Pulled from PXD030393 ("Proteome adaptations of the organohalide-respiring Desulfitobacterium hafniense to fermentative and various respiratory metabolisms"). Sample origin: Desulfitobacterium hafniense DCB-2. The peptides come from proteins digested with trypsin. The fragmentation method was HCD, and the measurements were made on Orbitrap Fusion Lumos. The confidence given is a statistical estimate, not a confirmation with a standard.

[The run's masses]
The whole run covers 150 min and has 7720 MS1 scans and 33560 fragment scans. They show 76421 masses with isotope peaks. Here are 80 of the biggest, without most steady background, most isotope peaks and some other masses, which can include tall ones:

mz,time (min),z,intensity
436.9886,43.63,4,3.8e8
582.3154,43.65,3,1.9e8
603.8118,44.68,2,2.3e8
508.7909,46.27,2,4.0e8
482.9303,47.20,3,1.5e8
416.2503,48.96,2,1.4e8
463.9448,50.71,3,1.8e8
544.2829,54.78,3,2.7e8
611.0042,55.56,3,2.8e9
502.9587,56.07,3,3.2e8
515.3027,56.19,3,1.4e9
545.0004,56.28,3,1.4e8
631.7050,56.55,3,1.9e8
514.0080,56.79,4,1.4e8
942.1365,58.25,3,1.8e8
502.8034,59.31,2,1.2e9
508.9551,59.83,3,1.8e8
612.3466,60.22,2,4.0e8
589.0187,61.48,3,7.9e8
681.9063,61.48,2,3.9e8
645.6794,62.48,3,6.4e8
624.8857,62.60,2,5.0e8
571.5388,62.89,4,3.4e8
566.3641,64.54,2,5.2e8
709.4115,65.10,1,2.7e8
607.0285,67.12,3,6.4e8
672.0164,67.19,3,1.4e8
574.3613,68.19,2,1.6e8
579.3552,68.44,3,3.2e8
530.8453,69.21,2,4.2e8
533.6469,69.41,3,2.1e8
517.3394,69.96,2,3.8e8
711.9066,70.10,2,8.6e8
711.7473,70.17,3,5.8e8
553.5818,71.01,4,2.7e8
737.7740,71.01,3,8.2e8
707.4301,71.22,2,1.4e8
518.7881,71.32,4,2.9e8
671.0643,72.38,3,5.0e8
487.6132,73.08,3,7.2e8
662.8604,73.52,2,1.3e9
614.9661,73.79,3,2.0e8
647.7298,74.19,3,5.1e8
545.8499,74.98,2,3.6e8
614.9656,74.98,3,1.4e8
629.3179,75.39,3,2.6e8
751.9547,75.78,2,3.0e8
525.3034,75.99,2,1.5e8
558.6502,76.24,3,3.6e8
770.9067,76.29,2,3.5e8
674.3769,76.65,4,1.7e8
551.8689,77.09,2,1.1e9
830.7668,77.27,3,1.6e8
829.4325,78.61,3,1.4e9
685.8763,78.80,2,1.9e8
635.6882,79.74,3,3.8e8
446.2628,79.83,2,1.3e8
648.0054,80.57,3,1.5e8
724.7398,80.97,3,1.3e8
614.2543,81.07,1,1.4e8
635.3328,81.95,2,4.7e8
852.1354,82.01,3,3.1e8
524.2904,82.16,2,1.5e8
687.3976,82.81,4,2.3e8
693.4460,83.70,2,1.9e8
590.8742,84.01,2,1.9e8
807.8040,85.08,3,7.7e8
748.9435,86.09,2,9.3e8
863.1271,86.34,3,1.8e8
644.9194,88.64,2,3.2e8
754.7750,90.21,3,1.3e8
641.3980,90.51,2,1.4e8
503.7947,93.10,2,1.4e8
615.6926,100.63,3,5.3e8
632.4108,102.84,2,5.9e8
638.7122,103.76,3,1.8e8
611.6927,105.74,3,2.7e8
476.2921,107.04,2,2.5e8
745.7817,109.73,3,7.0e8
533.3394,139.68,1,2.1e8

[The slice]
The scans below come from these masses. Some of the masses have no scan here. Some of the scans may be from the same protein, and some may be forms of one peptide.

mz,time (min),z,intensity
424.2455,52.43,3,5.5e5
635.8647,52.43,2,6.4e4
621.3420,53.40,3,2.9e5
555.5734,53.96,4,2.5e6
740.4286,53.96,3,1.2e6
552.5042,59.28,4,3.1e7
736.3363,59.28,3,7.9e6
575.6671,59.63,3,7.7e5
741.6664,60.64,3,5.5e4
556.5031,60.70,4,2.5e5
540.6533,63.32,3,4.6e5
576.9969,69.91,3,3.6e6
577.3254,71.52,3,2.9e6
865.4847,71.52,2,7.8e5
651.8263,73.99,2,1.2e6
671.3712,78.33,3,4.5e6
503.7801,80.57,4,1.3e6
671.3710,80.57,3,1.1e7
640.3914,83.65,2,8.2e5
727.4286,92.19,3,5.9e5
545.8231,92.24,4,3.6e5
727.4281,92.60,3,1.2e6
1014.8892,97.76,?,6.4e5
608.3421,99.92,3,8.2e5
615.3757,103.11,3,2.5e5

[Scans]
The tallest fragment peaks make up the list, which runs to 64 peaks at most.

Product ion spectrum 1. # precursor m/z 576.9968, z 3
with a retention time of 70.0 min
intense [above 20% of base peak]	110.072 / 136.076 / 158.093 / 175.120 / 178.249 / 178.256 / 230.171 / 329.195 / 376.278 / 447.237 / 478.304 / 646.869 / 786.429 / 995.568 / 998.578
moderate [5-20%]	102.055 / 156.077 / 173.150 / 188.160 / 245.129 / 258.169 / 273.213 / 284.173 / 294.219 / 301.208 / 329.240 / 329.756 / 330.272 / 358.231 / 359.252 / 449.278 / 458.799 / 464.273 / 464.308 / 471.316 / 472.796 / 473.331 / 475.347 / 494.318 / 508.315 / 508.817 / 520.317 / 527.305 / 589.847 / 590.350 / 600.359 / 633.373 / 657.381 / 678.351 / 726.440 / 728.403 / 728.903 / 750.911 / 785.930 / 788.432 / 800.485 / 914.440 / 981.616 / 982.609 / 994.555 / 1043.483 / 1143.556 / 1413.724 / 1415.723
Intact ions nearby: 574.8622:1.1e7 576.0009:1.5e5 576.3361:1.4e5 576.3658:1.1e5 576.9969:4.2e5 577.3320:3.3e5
Fragment assignments: {"y1 +R": 175.12, "y7": 914.44, "y8 +E": 1043.48, "b1++ +(+229.16)-K(+229.16)": 294.22, "b4++ +VEE": 472.80, "b5++ +A": 508.32, "b6++ +Y": 589.85, "b7++ +N": 646.87, "b8++ +Y": 728.40, "y1-NH3": 158.09, "imm E": 102.06, "imm Y": 136.08, "intact tag": 230.17, "b5++ 13C": 508.82, "b8++ 13C": 728.90}
Best match: (+229.16)-K(+229.16)VEEAYNYVR, 99%
Source protein: Small ribosomal subunit protein uS2 (rpsB, B8FRG5)

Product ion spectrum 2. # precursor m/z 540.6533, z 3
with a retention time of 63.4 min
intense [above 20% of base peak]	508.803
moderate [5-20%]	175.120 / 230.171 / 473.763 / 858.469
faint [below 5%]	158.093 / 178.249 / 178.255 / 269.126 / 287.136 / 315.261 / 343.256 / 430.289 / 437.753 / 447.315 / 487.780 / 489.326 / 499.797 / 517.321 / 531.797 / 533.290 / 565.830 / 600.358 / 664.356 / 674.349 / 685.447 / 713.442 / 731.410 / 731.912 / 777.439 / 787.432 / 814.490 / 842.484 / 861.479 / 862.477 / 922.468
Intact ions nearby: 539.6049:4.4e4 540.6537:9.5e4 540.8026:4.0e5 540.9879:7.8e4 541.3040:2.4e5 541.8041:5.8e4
Fragment assignments: {"y1 +R": 175.12, "b6++": 565.83, "y1-NH3": 158.09, "intact tag": 230.17}
Best match: (+229.16)-EGK(+229.16)VEEITTR, 60%
Source protein: Glutamine--tRNA ligase (glnS, B8G0E0), if the peptide is right

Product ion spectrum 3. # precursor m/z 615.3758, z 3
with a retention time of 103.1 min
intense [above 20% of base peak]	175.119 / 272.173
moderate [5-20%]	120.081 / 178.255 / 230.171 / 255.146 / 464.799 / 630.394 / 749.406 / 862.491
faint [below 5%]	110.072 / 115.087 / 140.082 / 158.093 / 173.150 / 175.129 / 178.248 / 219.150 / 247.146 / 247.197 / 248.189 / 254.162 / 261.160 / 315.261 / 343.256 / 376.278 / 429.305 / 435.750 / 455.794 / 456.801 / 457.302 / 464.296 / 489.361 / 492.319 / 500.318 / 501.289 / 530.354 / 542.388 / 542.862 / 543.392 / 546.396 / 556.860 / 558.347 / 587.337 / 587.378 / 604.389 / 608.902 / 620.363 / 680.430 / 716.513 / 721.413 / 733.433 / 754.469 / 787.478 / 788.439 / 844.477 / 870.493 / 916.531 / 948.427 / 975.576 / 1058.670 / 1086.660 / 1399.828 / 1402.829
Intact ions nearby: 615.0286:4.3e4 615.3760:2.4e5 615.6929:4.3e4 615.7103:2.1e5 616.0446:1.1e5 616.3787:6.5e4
Fragment assignments: {"y1 +R": 175.12, "y2 +P": 272.17, "y8": 916.53, "b4++": 464.80, "b5++ +A": 500.32, "b6++ +L": 556.86, "b7++ +F": 630.39, "y1-NH3": 158.09, "y2-H2O": 254.16, "y2-NH3": 255.15, "b4-H2O++": 455.79, "internal FV-CO": 219.15, "internal FV": 247.15, "internal LF": 261.16, "imm F": 120.08, "intact tag": 230.17}
Best match: (+229.16)-K(+229.16)LP(+15.99)DALFVVDPR, 60%
Source protein: Small ribosomal subunit protein uS2 (rpsB, B8FRG5), if the peptide is right

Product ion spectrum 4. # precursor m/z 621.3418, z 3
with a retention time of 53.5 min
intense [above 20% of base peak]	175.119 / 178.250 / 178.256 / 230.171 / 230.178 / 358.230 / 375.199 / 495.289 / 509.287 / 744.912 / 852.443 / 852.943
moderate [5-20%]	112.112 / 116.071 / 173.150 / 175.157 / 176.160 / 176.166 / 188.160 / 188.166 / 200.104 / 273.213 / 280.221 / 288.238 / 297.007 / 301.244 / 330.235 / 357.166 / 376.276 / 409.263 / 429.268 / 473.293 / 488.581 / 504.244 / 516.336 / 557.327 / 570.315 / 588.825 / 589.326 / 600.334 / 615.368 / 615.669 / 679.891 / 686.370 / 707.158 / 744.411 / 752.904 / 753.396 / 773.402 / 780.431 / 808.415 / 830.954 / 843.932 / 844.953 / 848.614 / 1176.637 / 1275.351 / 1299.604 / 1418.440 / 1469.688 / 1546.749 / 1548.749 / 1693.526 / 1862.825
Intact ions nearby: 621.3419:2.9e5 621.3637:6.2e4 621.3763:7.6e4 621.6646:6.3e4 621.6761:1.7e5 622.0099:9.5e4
Fragment assignments: {"y1 +R": 175.12, "y3 +AE": 375.20, "y4 +E": 504.24, "y8": 1176.64, "y8++": 588.83, "y11++ +AQE": 752.90, "b1 +(+229.16)-Q": 358.23, "b2 +A": 429.27, "b3 +Q": 557.33, "b4 +E": 686.37, "b5 +S": 773.40, "b7++ +VK(+229.16)": 615.37, "b8++ +E": 679.89, "b9++ +E": 744.41, "a1": 330.24, "precursor-NH3+++": 615.67, "intact tag": 230.17}
Best match: (+229.16)-QAQESVK(+229.16)EEAER, 99%
Source protein: Small ribosomal subunit protein uS2 (rpsB, B8FRG5)

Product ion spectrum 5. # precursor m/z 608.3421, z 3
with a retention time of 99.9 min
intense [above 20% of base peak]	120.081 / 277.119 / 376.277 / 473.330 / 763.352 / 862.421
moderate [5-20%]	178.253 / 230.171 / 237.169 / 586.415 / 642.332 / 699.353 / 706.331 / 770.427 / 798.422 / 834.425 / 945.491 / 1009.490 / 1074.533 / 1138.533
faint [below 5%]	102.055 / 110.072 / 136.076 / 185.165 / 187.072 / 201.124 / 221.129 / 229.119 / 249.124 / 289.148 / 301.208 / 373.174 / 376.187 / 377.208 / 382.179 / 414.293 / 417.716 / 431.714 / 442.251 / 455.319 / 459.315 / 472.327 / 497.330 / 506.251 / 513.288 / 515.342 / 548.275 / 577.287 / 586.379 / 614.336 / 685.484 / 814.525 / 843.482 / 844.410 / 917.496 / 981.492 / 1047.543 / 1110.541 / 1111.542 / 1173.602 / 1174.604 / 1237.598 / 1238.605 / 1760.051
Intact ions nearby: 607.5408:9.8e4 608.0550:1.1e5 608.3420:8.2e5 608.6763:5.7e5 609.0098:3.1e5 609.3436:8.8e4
Fragment assignments: {"y1 +K(+229.16)": 376.28, "y2 +P": 473.33, "y2++": 237.17, "y3 +L": 586.42, "y4 +V": 685.48, "y5 +E": 814.53, "b1 +(+229.16)-M(+15.99)": 377.21, "b2 +E": 506.25, "b3 +A": 577.29, "b4 +E": 706.33, "b5 +G": 763.35, "b6 +V": 862.42, "b7 +F": 1009.49, "b8 +E": 1138.53, "b9 +V": 1237.60, "y2-H2O": 455.32, "b2-CH4SO": 442.25, "b3-CH4SO": 513.29, "b4-CH4SO": 642.33, "b5-CH4SO": 699.35, "b6-CH4SO": 798.42, "b6-H2O": 844.41, "b7-CH4SO": 945.49, "b8-CH4SO": 1074.53, "b9-CH4SO": 1173.60, "a6": 834.43, "a7": 981.49, "a8": 1110.54, "internal EG": 187.07, "internal EV-CO": 201.12, "internal EV": 229.12, "internal FE-CO": 249.12, "internal FE": 277.12, "internal VFE": 376.19, "imm E": 102.06, "imm F": 120.08, "intact tag": 230.17, "a8 13C": 1111.54, "b9-CH4SO 13C": 1174.60}
Best match: (+229.16)-M(+15.99)EAEGVFEVLPK(+229.16), 99%
Source protein: Small ribosomal subunit protein uS2 (rpsB, B8FRG5)

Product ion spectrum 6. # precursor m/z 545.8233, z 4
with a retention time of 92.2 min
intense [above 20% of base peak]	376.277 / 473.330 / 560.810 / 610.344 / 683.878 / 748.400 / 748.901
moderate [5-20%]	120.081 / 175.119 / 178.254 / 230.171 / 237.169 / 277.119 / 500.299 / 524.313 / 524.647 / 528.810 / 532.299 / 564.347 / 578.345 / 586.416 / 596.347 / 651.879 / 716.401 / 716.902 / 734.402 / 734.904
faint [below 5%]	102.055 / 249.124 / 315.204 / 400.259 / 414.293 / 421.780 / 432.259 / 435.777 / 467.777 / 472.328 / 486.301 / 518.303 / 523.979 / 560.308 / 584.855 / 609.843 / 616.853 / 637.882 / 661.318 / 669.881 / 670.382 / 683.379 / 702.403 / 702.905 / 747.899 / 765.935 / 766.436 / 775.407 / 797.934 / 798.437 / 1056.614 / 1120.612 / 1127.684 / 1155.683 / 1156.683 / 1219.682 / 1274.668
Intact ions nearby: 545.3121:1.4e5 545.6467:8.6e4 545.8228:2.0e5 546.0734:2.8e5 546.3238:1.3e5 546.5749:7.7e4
Against scan 5, the neutral mass is about 357.26 Da heavier. Shared peaks include scan 5's y1, y2, y2++ and y3. Moved by the same mass: that scan's b5 to 1120.61 (b6 here), b6 to 1219.68 (b7 here).
Fragment assignments: {"y1 +K(+229.16)": 376.28, "y2 +P": 473.33, "y2++": 237.17, "y3 +L": 586.42, "b3++ +(+229.16)-K(+229.16)M(+15.99)E": 432.26, "b4++ +A": 467.78, "b5++ +E": 532.30, "b6 +G": 1120.61, "b6++": 560.81, "b7 +V": 1219.68, "b7++": 610.34, "b8++ +F": 683.88, "b9++ +E": 748.40, "b10++ +V": 797.93, "b6-CH4SO": 1056.61, "b7-CH4SO": 1155.68, "internal FE-CO": 249.12, "internal FE": 277.12, "imm E": 102.06, "imm F": 120.08, "intact tag": 230.17, "b9++ 13C": 748.90, "b10++ 13C": 798.44, "b7-CH4SO 13C": 1156.68}
Best match: (+229.16)-K(+229.16)M(+15.99)EAEGVFEVLPK(+229.16), 99%
Source protein: Small ribosomal subunit protein uS2 (rpsB, B8FRG5)

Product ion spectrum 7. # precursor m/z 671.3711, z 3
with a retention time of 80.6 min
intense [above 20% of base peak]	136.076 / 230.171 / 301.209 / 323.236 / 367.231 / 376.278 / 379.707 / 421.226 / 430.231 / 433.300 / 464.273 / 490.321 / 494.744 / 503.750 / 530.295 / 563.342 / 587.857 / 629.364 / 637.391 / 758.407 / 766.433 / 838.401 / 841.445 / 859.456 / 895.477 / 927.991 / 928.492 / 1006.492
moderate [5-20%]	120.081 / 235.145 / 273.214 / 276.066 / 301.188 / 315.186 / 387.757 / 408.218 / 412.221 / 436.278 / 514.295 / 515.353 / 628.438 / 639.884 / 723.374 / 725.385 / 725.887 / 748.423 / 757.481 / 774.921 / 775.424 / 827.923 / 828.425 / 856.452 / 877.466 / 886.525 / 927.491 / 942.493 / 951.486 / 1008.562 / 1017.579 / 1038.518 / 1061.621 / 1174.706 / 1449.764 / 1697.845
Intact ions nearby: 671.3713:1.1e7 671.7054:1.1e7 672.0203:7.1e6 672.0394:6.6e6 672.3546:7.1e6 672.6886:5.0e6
Fragment assignments: {"y1 +K(+229.16)": 376.28, "y3++ +IR": 323.24, "y4++ +E": 387.76, "y7 +SAE": 1061.62, "y8 +L": 1174.71, "y8++": 587.86, "y10 +C(+57.02)D": 1449.76, "y10++": 725.39, "y11++ +V": 774.92, "y12++ +Y": 856.45, "b1 +(+229.16)-A": 301.21, "b2 +Y": 464.27, "b3 +V": 563.34, "b4 +C(+57.02)": 723.37, "b5 +D": 838.40, "b6 +L": 951.49, "b7 +S": 1038.52, "y2-NH3": 515.35, "y3-NH3": 628.44, "y4-NH3": 757.48, "y5-NH3": 886.53, "a1": 273.21, "a2": 436.28, "imm Y": 136.08, "intact tag": 230.17, "y10++ 13C": 725.89, "y11++ 13C": 775.42}
Best match: (+229.16)-AYVC(+57.02)DLSAEEIRK(+229.16), 99%
Source protein: Glutamine--tRNA ligase (glnS, B8G0E0)
Looks chimeric with: (+229.16)-HYVETM(+15.99)IEEFGGK(+229.16)/3 at m/z 672.02, with y2 433.30, y3 490.32, b2 530.30, b3 629.36, y4 637.39, b4 758.41, y5 766.43, b5 859.46, y6 895.48, b6 1006.49, y7 1008.56

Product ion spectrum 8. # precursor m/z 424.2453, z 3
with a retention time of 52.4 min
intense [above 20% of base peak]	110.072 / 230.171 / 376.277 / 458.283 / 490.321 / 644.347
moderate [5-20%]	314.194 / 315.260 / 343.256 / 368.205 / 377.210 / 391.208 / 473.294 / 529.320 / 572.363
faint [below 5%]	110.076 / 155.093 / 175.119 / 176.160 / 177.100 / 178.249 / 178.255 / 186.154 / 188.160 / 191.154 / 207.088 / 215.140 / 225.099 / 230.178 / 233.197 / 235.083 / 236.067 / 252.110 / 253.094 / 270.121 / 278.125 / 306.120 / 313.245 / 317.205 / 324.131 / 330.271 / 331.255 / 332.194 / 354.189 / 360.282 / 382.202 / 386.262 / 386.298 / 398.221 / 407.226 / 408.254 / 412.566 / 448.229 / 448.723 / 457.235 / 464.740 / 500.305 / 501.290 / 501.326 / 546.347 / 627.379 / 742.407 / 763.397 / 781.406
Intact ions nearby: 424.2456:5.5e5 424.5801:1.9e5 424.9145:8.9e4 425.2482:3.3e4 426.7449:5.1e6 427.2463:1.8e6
Fragment assignments: {"y1 +K(+229.16)": 376.28, "y2 +N": 490.32, "y3 +H": 627.38, "y3++": 314.19, "y4 +D": 742.41, "y5++ +A": 407.23, "y6++ +D": 464.74, "b1 +(+229.16)-L": 343.26, "b2 +D": 458.28, "b3 +A": 529.32, "b4 +D": 644.35, "b5 +H": 781.41, "b5++": 391.21, "b6++ +N": 448.23, "y2-NH3": 473.29, "y5-H2O++": 398.22, "b5-H2O": 763.40, "b5-H2O++": 382.20, "a1": 315.26, "a3": 501.33, "internal DH-CO": 225.10, "internal HN": 252.11, "internal DH": 253.09, "internal ADH": 324.13, "imm H": 110.07, "intact tag": 230.17}
Best match: (+229.16)-LDADHNK(+229.16), 99%
Source protein: Glutamine--tRNA ligase (glnS, B8G0E0)

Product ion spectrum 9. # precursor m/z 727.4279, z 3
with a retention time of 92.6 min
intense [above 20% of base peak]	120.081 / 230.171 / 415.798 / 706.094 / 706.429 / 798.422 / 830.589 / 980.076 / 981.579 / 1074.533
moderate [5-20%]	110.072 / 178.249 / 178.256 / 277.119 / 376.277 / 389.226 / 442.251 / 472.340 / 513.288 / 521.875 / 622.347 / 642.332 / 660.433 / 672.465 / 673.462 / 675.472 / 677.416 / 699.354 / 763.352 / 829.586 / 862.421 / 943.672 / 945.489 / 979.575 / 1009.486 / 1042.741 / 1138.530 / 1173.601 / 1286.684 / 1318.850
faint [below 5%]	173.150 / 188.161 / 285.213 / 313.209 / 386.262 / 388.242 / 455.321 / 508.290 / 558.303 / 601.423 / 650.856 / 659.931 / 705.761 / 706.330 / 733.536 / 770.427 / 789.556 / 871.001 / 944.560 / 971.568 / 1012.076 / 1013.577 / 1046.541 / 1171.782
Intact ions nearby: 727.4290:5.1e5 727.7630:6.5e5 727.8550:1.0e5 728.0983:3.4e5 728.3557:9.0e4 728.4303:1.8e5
Against scan 5, this peptide measures about 357.26 Da heavier. Shared peaks include scan 5's b4, b5, b6, b7, b8 and y1. Shifted by that mass, divided by the ion's charge: scan 5's y2 to 830.59 (y3 here), y2++ to 415.80 (y3++ here), y3 to 943.67 (y4 here), y4 to 1042.74 (y5 here), y5 to 1171.78 (y6 here).
Fragment assignments: {"y1 +K(+229.16)": 376.28, "y2 +K(+229.16)": 733.54, "y3 +P": 830.59, "y3++": 415.80, "y4 +L": 943.67, "y4++": 472.34, "y5 +V": 1042.74, "y5++": 521.88, "y6 +E": 1171.78, "y7 +F": 1318.85, "y7++": 659.93, "b4": 706.33, "b5 +G": 763.35, "b6 +V": 862.42, "b7 +F": 1009.49, "b8 +E": 1138.53, "b2-CH4SO": 442.25, "b3-CH4SO": 513.29, "b4-CH4SO": 642.33, "b5-CH4SO": 699.35, "b6-CH4SO": 798.42, "b7-CH4SO": 945.49, "b8-CH4SO": 1074.53, "b9-CH4SO": 1173.60, "b10-CH4SO": 1286.68, "precursor-CH4SO+++": 706.09, "imm F": 120.08, "intact tag": 230.17, "y7++ 13C": 660.43, "precursor-CH4SO+++ 13C": 706.43}
Best match: (+229.16)-M(+15.99)EAEGVFEVLPK(+229.16)K(+229.16), 99%
Source protein: Small ribosomal subunit protein uS2 (rpsB, B8FRG5)

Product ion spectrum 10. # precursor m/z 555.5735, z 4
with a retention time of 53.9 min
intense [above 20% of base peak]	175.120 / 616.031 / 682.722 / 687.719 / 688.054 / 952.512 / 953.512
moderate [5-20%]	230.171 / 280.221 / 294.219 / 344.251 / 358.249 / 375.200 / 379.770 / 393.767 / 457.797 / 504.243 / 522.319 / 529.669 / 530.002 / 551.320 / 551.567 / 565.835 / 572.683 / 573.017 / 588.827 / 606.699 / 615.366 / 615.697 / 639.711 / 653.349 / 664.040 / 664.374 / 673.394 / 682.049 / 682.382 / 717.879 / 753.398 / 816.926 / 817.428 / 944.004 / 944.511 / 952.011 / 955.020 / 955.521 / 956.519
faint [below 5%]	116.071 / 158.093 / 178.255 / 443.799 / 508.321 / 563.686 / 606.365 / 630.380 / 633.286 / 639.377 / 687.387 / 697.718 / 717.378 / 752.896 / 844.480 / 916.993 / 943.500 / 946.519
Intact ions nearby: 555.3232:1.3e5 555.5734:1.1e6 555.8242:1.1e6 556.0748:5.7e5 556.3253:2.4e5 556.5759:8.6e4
Compared with scan 4, the neutral mass is about 357.26 Da heavier. The peaks in common include scan 4's y1, y3, y4, y8++ and y11++.
Fragment assignments: {"y1 +R": 175.12, "y3 +AE": 375.20, "y4 +E": 504.24, "y5 +E": 633.29, "y8++ +SVK(+229.16)": 588.83, "y9++ +E": 653.35, "y10++ +Q": 717.38, "y11++ +A": 752.90, "y12++ +Q": 816.93, "b1++ +(+229.16)-K(+229.16)": 294.22, "b2++ +Q": 358.25, "b3++ +A": 393.77, "b4++ +Q": 457.80, "b5++ +E": 522.32, "b6++ +S": 565.84, "b7++ +V": 615.37, "b8+++ +K(+229.16)": 529.67, "b9+++ +E": 572.68, "b10+++ +E": 615.70, "b11+++ +A": 639.38, "y1-NH3": 158.09, "b7-H2O++": 606.37, "precursor-NH3++++": 551.32, "internal K(+229.16)EEA": 687.39, "intact tag": 230.17, "b8+++ 13C": 530.00, "precursor-NH3++++ 13C": 551.57, "b10+++ 13C": 616.03, "y10++ 13C": 717.88, "y11++ 13C": 753.40, "y12++ 13C": 817.43}
Best match: (+229.16)-K(+229.16)QAQESVK(+229.16)EEAER, 99%
Source protein: Small ribosomal subunit protein uS2 (rpsB, B8FRG5)

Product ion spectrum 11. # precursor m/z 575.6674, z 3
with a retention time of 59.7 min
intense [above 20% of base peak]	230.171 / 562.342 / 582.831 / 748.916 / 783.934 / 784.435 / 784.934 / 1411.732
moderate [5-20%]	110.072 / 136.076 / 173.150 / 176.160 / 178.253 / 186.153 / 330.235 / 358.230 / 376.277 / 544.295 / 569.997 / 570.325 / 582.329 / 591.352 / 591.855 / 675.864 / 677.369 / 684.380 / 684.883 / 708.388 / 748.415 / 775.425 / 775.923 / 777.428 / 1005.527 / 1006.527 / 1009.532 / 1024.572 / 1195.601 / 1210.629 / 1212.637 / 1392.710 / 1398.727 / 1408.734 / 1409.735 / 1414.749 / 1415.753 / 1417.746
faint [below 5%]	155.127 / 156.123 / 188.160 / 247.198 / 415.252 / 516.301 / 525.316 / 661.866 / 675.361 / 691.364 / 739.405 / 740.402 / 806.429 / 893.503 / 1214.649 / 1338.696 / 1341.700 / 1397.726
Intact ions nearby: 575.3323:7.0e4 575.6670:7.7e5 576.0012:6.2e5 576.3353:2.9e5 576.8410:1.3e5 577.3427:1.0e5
Fragment assignments: {"y1 +K(+229.16)": 376.28, "y3 +GE": 562.34, "y4 +D": 677.37, "y6++ +FK(+229.16)": 591.35, "y8++ +GE": 684.38, "b1 +(+229.16)-Q": 358.23, "b2 +G": 415.25, "b3 +E": 544.30, "b4 +F": 691.36, "b6++ +K(+229.16)D": 582.33, "b8++ +GE": 675.36, "a1": 330.24, "a3": 516.30, "precursor-NH3+++": 570.00, "intact tag": 230.17, "b6++ 13C": 582.83, "y6++ 13C": 591.86, "b8++ 13C": 675.86, "y8++ 13C": 684.88}
Best match: (+229.16)-QGEFK(+229.16)DGEK(+229.16), 99%
Source protein: Glutamine--tRNA ligase (glnS, B8G0E0)

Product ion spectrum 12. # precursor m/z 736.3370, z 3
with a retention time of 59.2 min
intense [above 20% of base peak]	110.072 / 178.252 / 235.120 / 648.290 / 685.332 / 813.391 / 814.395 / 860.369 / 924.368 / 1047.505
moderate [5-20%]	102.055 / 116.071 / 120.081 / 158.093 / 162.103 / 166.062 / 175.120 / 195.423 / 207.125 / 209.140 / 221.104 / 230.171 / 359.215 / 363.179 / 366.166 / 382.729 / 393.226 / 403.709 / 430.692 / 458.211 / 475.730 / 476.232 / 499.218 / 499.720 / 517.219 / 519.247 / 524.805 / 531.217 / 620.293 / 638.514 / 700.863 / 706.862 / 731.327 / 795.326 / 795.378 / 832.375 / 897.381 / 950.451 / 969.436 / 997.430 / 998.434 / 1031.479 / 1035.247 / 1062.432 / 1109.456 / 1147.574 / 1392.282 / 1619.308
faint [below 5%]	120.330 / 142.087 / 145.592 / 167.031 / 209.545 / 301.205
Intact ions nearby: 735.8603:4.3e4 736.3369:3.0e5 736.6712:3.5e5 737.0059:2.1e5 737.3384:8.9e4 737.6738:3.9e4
Fragment assignments: {"y1 +R": 175.12, "y3 +FA": 393.23, "y5 +YE": 685.33, "y6 +Q": 813.39, "y7 +H": 950.45, "y7++": 475.73, "y8 +P": 1047.51, "b1 +(+229.16)-E": 359.22, "b2 +C(+57.02)": 519.25, "b3 +E": 648.29, "b4 +M(+15.99)": 795.33, "b5 +E": 924.37, "b6++ +H": 531.22, "y1-NH3": 158.09, "y6-H2O": 795.38, "b4-CH4SO": 731.33, "b5-CH4SO": 860.37, "b6-CH4SO": 997.43, "a3": 620.29, "internal PH-CO": 207.13, "internal PH": 235.12, "internal PHQ": 363.18, "imm E": 102.06, "imm H": 110.07, "imm F": 120.08, "intact tag": 230.17, "b6-CH4SO 13C": 998.43}
Best match: (+229.16)-EC(+57.02)EM(+15.99)EHVPHQYEFAR, 99%
Source protein: Glutamine--tRNA ligase (glnS, B8G0E0)

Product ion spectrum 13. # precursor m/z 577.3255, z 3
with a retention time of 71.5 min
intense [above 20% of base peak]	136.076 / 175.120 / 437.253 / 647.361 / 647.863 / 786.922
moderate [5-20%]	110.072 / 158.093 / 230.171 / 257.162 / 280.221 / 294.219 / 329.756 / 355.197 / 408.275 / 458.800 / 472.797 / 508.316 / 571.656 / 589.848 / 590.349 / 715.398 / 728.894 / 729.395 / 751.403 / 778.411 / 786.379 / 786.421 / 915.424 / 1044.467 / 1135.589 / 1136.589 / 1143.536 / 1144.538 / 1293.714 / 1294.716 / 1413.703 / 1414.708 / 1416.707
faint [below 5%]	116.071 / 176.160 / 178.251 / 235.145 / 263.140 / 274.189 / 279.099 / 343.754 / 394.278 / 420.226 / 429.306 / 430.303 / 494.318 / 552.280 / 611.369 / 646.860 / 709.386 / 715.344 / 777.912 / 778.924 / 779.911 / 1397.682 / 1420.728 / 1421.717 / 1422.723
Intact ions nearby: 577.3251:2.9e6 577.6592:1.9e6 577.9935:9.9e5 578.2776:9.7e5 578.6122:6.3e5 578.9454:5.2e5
Relative to scan 1, this peptide measures about 0.99 Da heavier. Shared peaks include that scan's b1++, b4++, b5++, b6++ and y1. Moved by the same mass, divided by the ion's charge: scan 1's b7++ to 647.36, b8++ to 728.89, y7 to 915.42, y8 to 1044.47.
Fragment assignments: {"y1 +R": 175.12, "y2 +V": 274.19, "y3 +Y": 437.25, "y4 +N(+0.98)": 552.28, "y5 +Y": 715.34, "y6 +A": 786.38, "y7 +E": 915.42, "y8 +E": 1044.47, "y9 +V": 1143.54, "b1++ +(+229.16)-K(+229.16)": 294.22, "b2++ +V": 343.75, "b3++ +E": 408.28, "b4++ +E": 472.80, "b5++ +A": 508.32, "b6++ +Y": 589.85, "b7 +N(+0.98)": 1293.71, "b7++": 647.36, "b8++ +Y": 728.89, "y1-NH3": 158.09, "y2-NH3": 257.16, "y3-NH3": 420.23, "internal YV-CO": 235.15, "internal YV": 263.14, "internal YN(+0.98)": 279.10, "imm Y": 136.08, "intact tag": 230.17, "b6++ 13C": 590.35, "b7++ 13C": 647.86, "y9 13C": 1144.54, "b7 13C": 1294.72}
Best match: (+229.16)-K(+229.16)VEEAYN(+0.98)YVR, 99%
Source protein: Small ribosomal subunit protein uS2 (rpsB, B8FRG5)

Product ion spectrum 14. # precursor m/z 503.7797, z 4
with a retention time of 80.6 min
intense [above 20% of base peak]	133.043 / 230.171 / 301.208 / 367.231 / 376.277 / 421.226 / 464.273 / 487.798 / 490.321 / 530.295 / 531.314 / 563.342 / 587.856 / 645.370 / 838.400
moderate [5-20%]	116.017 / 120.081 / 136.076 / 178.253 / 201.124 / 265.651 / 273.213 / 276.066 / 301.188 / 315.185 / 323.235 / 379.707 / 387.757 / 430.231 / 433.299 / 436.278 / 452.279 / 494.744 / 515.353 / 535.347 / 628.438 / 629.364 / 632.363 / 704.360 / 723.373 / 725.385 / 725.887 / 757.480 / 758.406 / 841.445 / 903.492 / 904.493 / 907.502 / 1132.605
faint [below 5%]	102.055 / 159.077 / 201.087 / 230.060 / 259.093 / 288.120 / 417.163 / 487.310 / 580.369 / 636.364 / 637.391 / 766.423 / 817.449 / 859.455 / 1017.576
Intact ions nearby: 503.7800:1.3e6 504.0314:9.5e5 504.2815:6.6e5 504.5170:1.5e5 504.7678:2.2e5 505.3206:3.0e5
The same neutral mass as scan 7, at another charge and at about the same time. Recurring here: scan 7's b3, b4, b5, y1, y3++, y4++, y8++ and y10++.
Fragment assignments: {"y1 +K(+229.16)": 376.28, "y3++ +IR": 323.24, "y4++ +E": 387.76, "y5++ +E": 452.28, "y6++ +A": 487.80, "y7++ +S": 531.31, "y8++ +L": 587.86, "y9++ +D": 645.37, "y10++ +C(+57.02)": 725.39, "b1 +(+229.16)-A": 301.21, "b2 +Y": 464.27, "b3 +V": 563.34, "b4 +C(+57.02)": 723.37, "b5 +D": 838.40, "y2-NH3": 515.35, "y3-NH3": 628.44, "y4-NH3": 757.48, "y9-H2O++": 636.36, "a1": 273.21, "a2": 436.28, "a3": 535.35, "internal SA": 159.08, "internal AE": 201.09, "internal LS": 201.12, "internal EE": 259.09, "internal C(+57.02)D": 276.07, "internal SAE": 288.12, "internal SAEE": 417.16, "imm E": 102.06, "imm C(cam)": 133.04, "imm Y": 136.08, "intact tag": 230.17, "y10++ 13C": 725.89}
Best match: (+229.16)-AYVC(+57.02)DLSAEEIRK(+229.16), 99%
Source protein: Glutamine--tRNA ligase (glnS, B8G0E0)

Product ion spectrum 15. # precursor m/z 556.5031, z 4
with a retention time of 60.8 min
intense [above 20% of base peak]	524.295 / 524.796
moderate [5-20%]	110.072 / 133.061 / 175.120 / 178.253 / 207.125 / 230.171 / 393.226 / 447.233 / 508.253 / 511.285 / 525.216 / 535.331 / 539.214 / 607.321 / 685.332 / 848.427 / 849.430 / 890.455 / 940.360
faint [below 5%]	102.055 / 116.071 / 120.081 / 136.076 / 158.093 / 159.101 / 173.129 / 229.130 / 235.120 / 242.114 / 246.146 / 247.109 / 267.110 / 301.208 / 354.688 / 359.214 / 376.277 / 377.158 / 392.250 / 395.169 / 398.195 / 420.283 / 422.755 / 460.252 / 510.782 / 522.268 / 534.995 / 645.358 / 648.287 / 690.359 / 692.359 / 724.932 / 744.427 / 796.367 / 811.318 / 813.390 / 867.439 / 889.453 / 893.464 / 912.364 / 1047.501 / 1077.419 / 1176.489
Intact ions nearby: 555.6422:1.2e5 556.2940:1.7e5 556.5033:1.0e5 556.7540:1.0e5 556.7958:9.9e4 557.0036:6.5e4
Relative to scan 12, the neutral mass is about 15.99 Da heavier. The peaks in common include scan 12's b1, b3, y1, y3, y5, y6 and y8. Moved by the same mass, divided by the ion's charge: scan 12's b4 to 811.32, b5 to 940.36, b6++ to 539.21.
Fragment assignments: {"y1 +R": 175.12, "y3 +FA": 393.23, "y4 +E": 522.27, "y5 +Y": 685.33, "y6 +Q": 813.39, "y8 +PH": 1047.50, "b1 +(+229.16)-E": 359.21, "b3 +C(+57.02)E": 648.29, "b4 +M(+31.99)": 811.32, "b5 +E": 940.36, "b6 +H": 1077.42, "b6++": 539.21, "b7 +V": 1176.49, "y1-NH3": 158.09, "y2-NH3": 229.13, "y6-NH3": 796.37, "y6-H2O++": 398.20, "a5": 912.36, "imm E": 102.06, "imm H": 110.07, "imm F": 120.08, "imm Y": 136.08, "intact tag": 230.17}
Best match: (+229.16)-EC(+57.02)EM(+31.99)EHVPHQYEFAR, 90%
Source protein: Glutamine--tRNA ligase (glnS, B8G0E0)

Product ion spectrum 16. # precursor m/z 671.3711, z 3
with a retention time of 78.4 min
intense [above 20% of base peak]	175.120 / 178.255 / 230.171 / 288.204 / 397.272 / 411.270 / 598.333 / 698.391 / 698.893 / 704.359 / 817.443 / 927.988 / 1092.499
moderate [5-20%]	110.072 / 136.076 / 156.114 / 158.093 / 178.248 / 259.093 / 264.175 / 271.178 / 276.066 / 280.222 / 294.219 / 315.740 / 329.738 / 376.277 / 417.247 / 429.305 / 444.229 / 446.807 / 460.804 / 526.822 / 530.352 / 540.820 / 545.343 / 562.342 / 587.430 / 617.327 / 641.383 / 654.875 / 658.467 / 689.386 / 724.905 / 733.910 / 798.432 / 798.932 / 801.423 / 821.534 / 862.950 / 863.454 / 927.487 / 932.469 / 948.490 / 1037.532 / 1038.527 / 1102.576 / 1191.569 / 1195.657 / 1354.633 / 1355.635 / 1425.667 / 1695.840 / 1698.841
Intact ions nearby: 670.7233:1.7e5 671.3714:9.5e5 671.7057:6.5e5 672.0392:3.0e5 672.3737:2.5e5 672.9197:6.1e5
Fragment assignments: {"y1 +R": 175.12, "y2 +I": 288.20, "y3 +E": 417.25, "y5 +AE": 617.33, "y6 +S": 704.36, "y7 +L": 817.44, "y8 +D": 932.47, "y9 +C(+57.02)": 1092.50, "y10 +V": 1191.57, "y11 +Y": 1354.63, "y12 +A": 1425.67, "b1 +(+229.16)-K(+229.16)": 587.43, "b1++": 294.22, "b2 +A": 658.47, "b2++": 329.74, "b3 +Y": 821.53, "b3++": 411.27, "b4++ +V": 460.80, "b5++ +C(+57.02)": 540.82, "b6 +D": 1195.66, "b6++": 598.33, "b7++ +L": 654.88, "b8++ +S": 698.39, "b9++ +A": 733.91, "b10++ +E": 798.43, "b11++ +E": 862.95, "y1-NH3": 158.09, "y2-NH3": 271.18, "b8-H2O++": 689.39, "b9-H2O++": 724.91, "internal EE": 259.09, "internal C(+57.02)D": 276.07, "imm Y": 136.08, "intact tag": 230.17, "b8++ 13C": 698.89, "b10++ 13C": 798.93, "b11++ 13C": 863.45, "y11 13C": 1355.64}
Best match: (+229.16)-K(+229.16)AYVC(+57.02)DLSAEEIR, 99%
Source protein: Glutamine--tRNA ligase (glnS, B8G0E0)

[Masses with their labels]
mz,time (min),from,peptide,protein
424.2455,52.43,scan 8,(+229.16)-LDADHNK(+229.16),glnS
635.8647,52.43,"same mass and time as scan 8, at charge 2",(+229.16)-LDADHNK(+229.16),glnS
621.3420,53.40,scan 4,(+229.16)-QAQESVK(+229.16)EEAER,rpsB
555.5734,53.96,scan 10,(+229.16)-K(+229.16)QAQESVK(+229.16)EEAER,rpsB
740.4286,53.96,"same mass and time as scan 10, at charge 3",(+229.16)-K(+229.16)QAQESVK(+229.16)EEAER,rpsB
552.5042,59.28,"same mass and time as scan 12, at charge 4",(+229.16)-EC(+57.02)EM(+15.99)EHVPHQYEFAR,glnS
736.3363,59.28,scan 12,(+229.16)-EC(+57.02)EM(+15.99)EHVPHQYEFAR,glnS
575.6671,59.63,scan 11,(+229.16)-QGEFK(+229.16)DGEK(+229.16),glnS
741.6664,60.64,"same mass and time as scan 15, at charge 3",(+229.16)-EC(+57.02)EM(+31.99)EHVPHQYEFAR,glnS
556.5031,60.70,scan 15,(+229.16)-EC(+57.02)EM(+31.99)EHVPHQYEFAR,glnS
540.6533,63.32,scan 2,(+229.16)-EGK(+229.16)VEEITTR (uncertain),"glnS, if the peptide is right"
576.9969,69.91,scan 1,(+229.16)-K(+229.16)VEEAYNYVR,rpsB
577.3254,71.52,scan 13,(+229.16)-K(+229.16)VEEAYN(+0.98)YVR,rpsB
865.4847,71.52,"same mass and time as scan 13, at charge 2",(+229.16)-K(+229.16)VEEAYN(+0.98)YVR,rpsB
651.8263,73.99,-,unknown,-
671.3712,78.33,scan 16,(+229.16)-K(+229.16)AYVC(+57.02)DLSAEEIR,glnS
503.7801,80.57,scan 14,(+229.16)-AYVC(+57.02)DLSAEEIRK(+229.16),glnS
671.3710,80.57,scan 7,(+229.16)-AYVC(+57.02)DLSAEEIRK(+229.16),glnS
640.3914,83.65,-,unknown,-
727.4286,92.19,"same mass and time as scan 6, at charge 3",(+229.16)-K(+229.16)M(+15.99)EAEGVFEVLPK(+229.16),rpsB
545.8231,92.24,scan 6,(+229.16)-K(+229.16)M(+15.99)EAEGVFEVLPK(+229.16),rpsB
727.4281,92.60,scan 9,(+229.16)-M(+15.99)EAEGVFEVLPK(+229.16)K(+229.16),rpsB
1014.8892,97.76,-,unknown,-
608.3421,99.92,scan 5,(+229.16)-M(+15.99)EAEGVFEVLPK(+229.16),rpsB
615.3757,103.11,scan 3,(+229.16)-K(+229.16)LP(+15.99)DALFVVDPR (uncertain),"rpsB, if the peptide is right"

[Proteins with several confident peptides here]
- Scans 1, 4, 5, 6, 9, 10 and 13: 6 peptides of Small ribosomal subunit protein uS2 (rpsB, B8FRG5). These scans cover residues 49-58, 74-86 and 119-132 of its 244 residues. Scan 3 may belong here too.
- Scans 7, 8, 11, 12, 14, 15 and 16: 5 peptides of Glutamine--tRNA ligase (glnS, B8G0E0). These scans cover residues 117-130, 161-169, 245-259 and 363-369 of its 540 residues. Scan 2 may belong here too.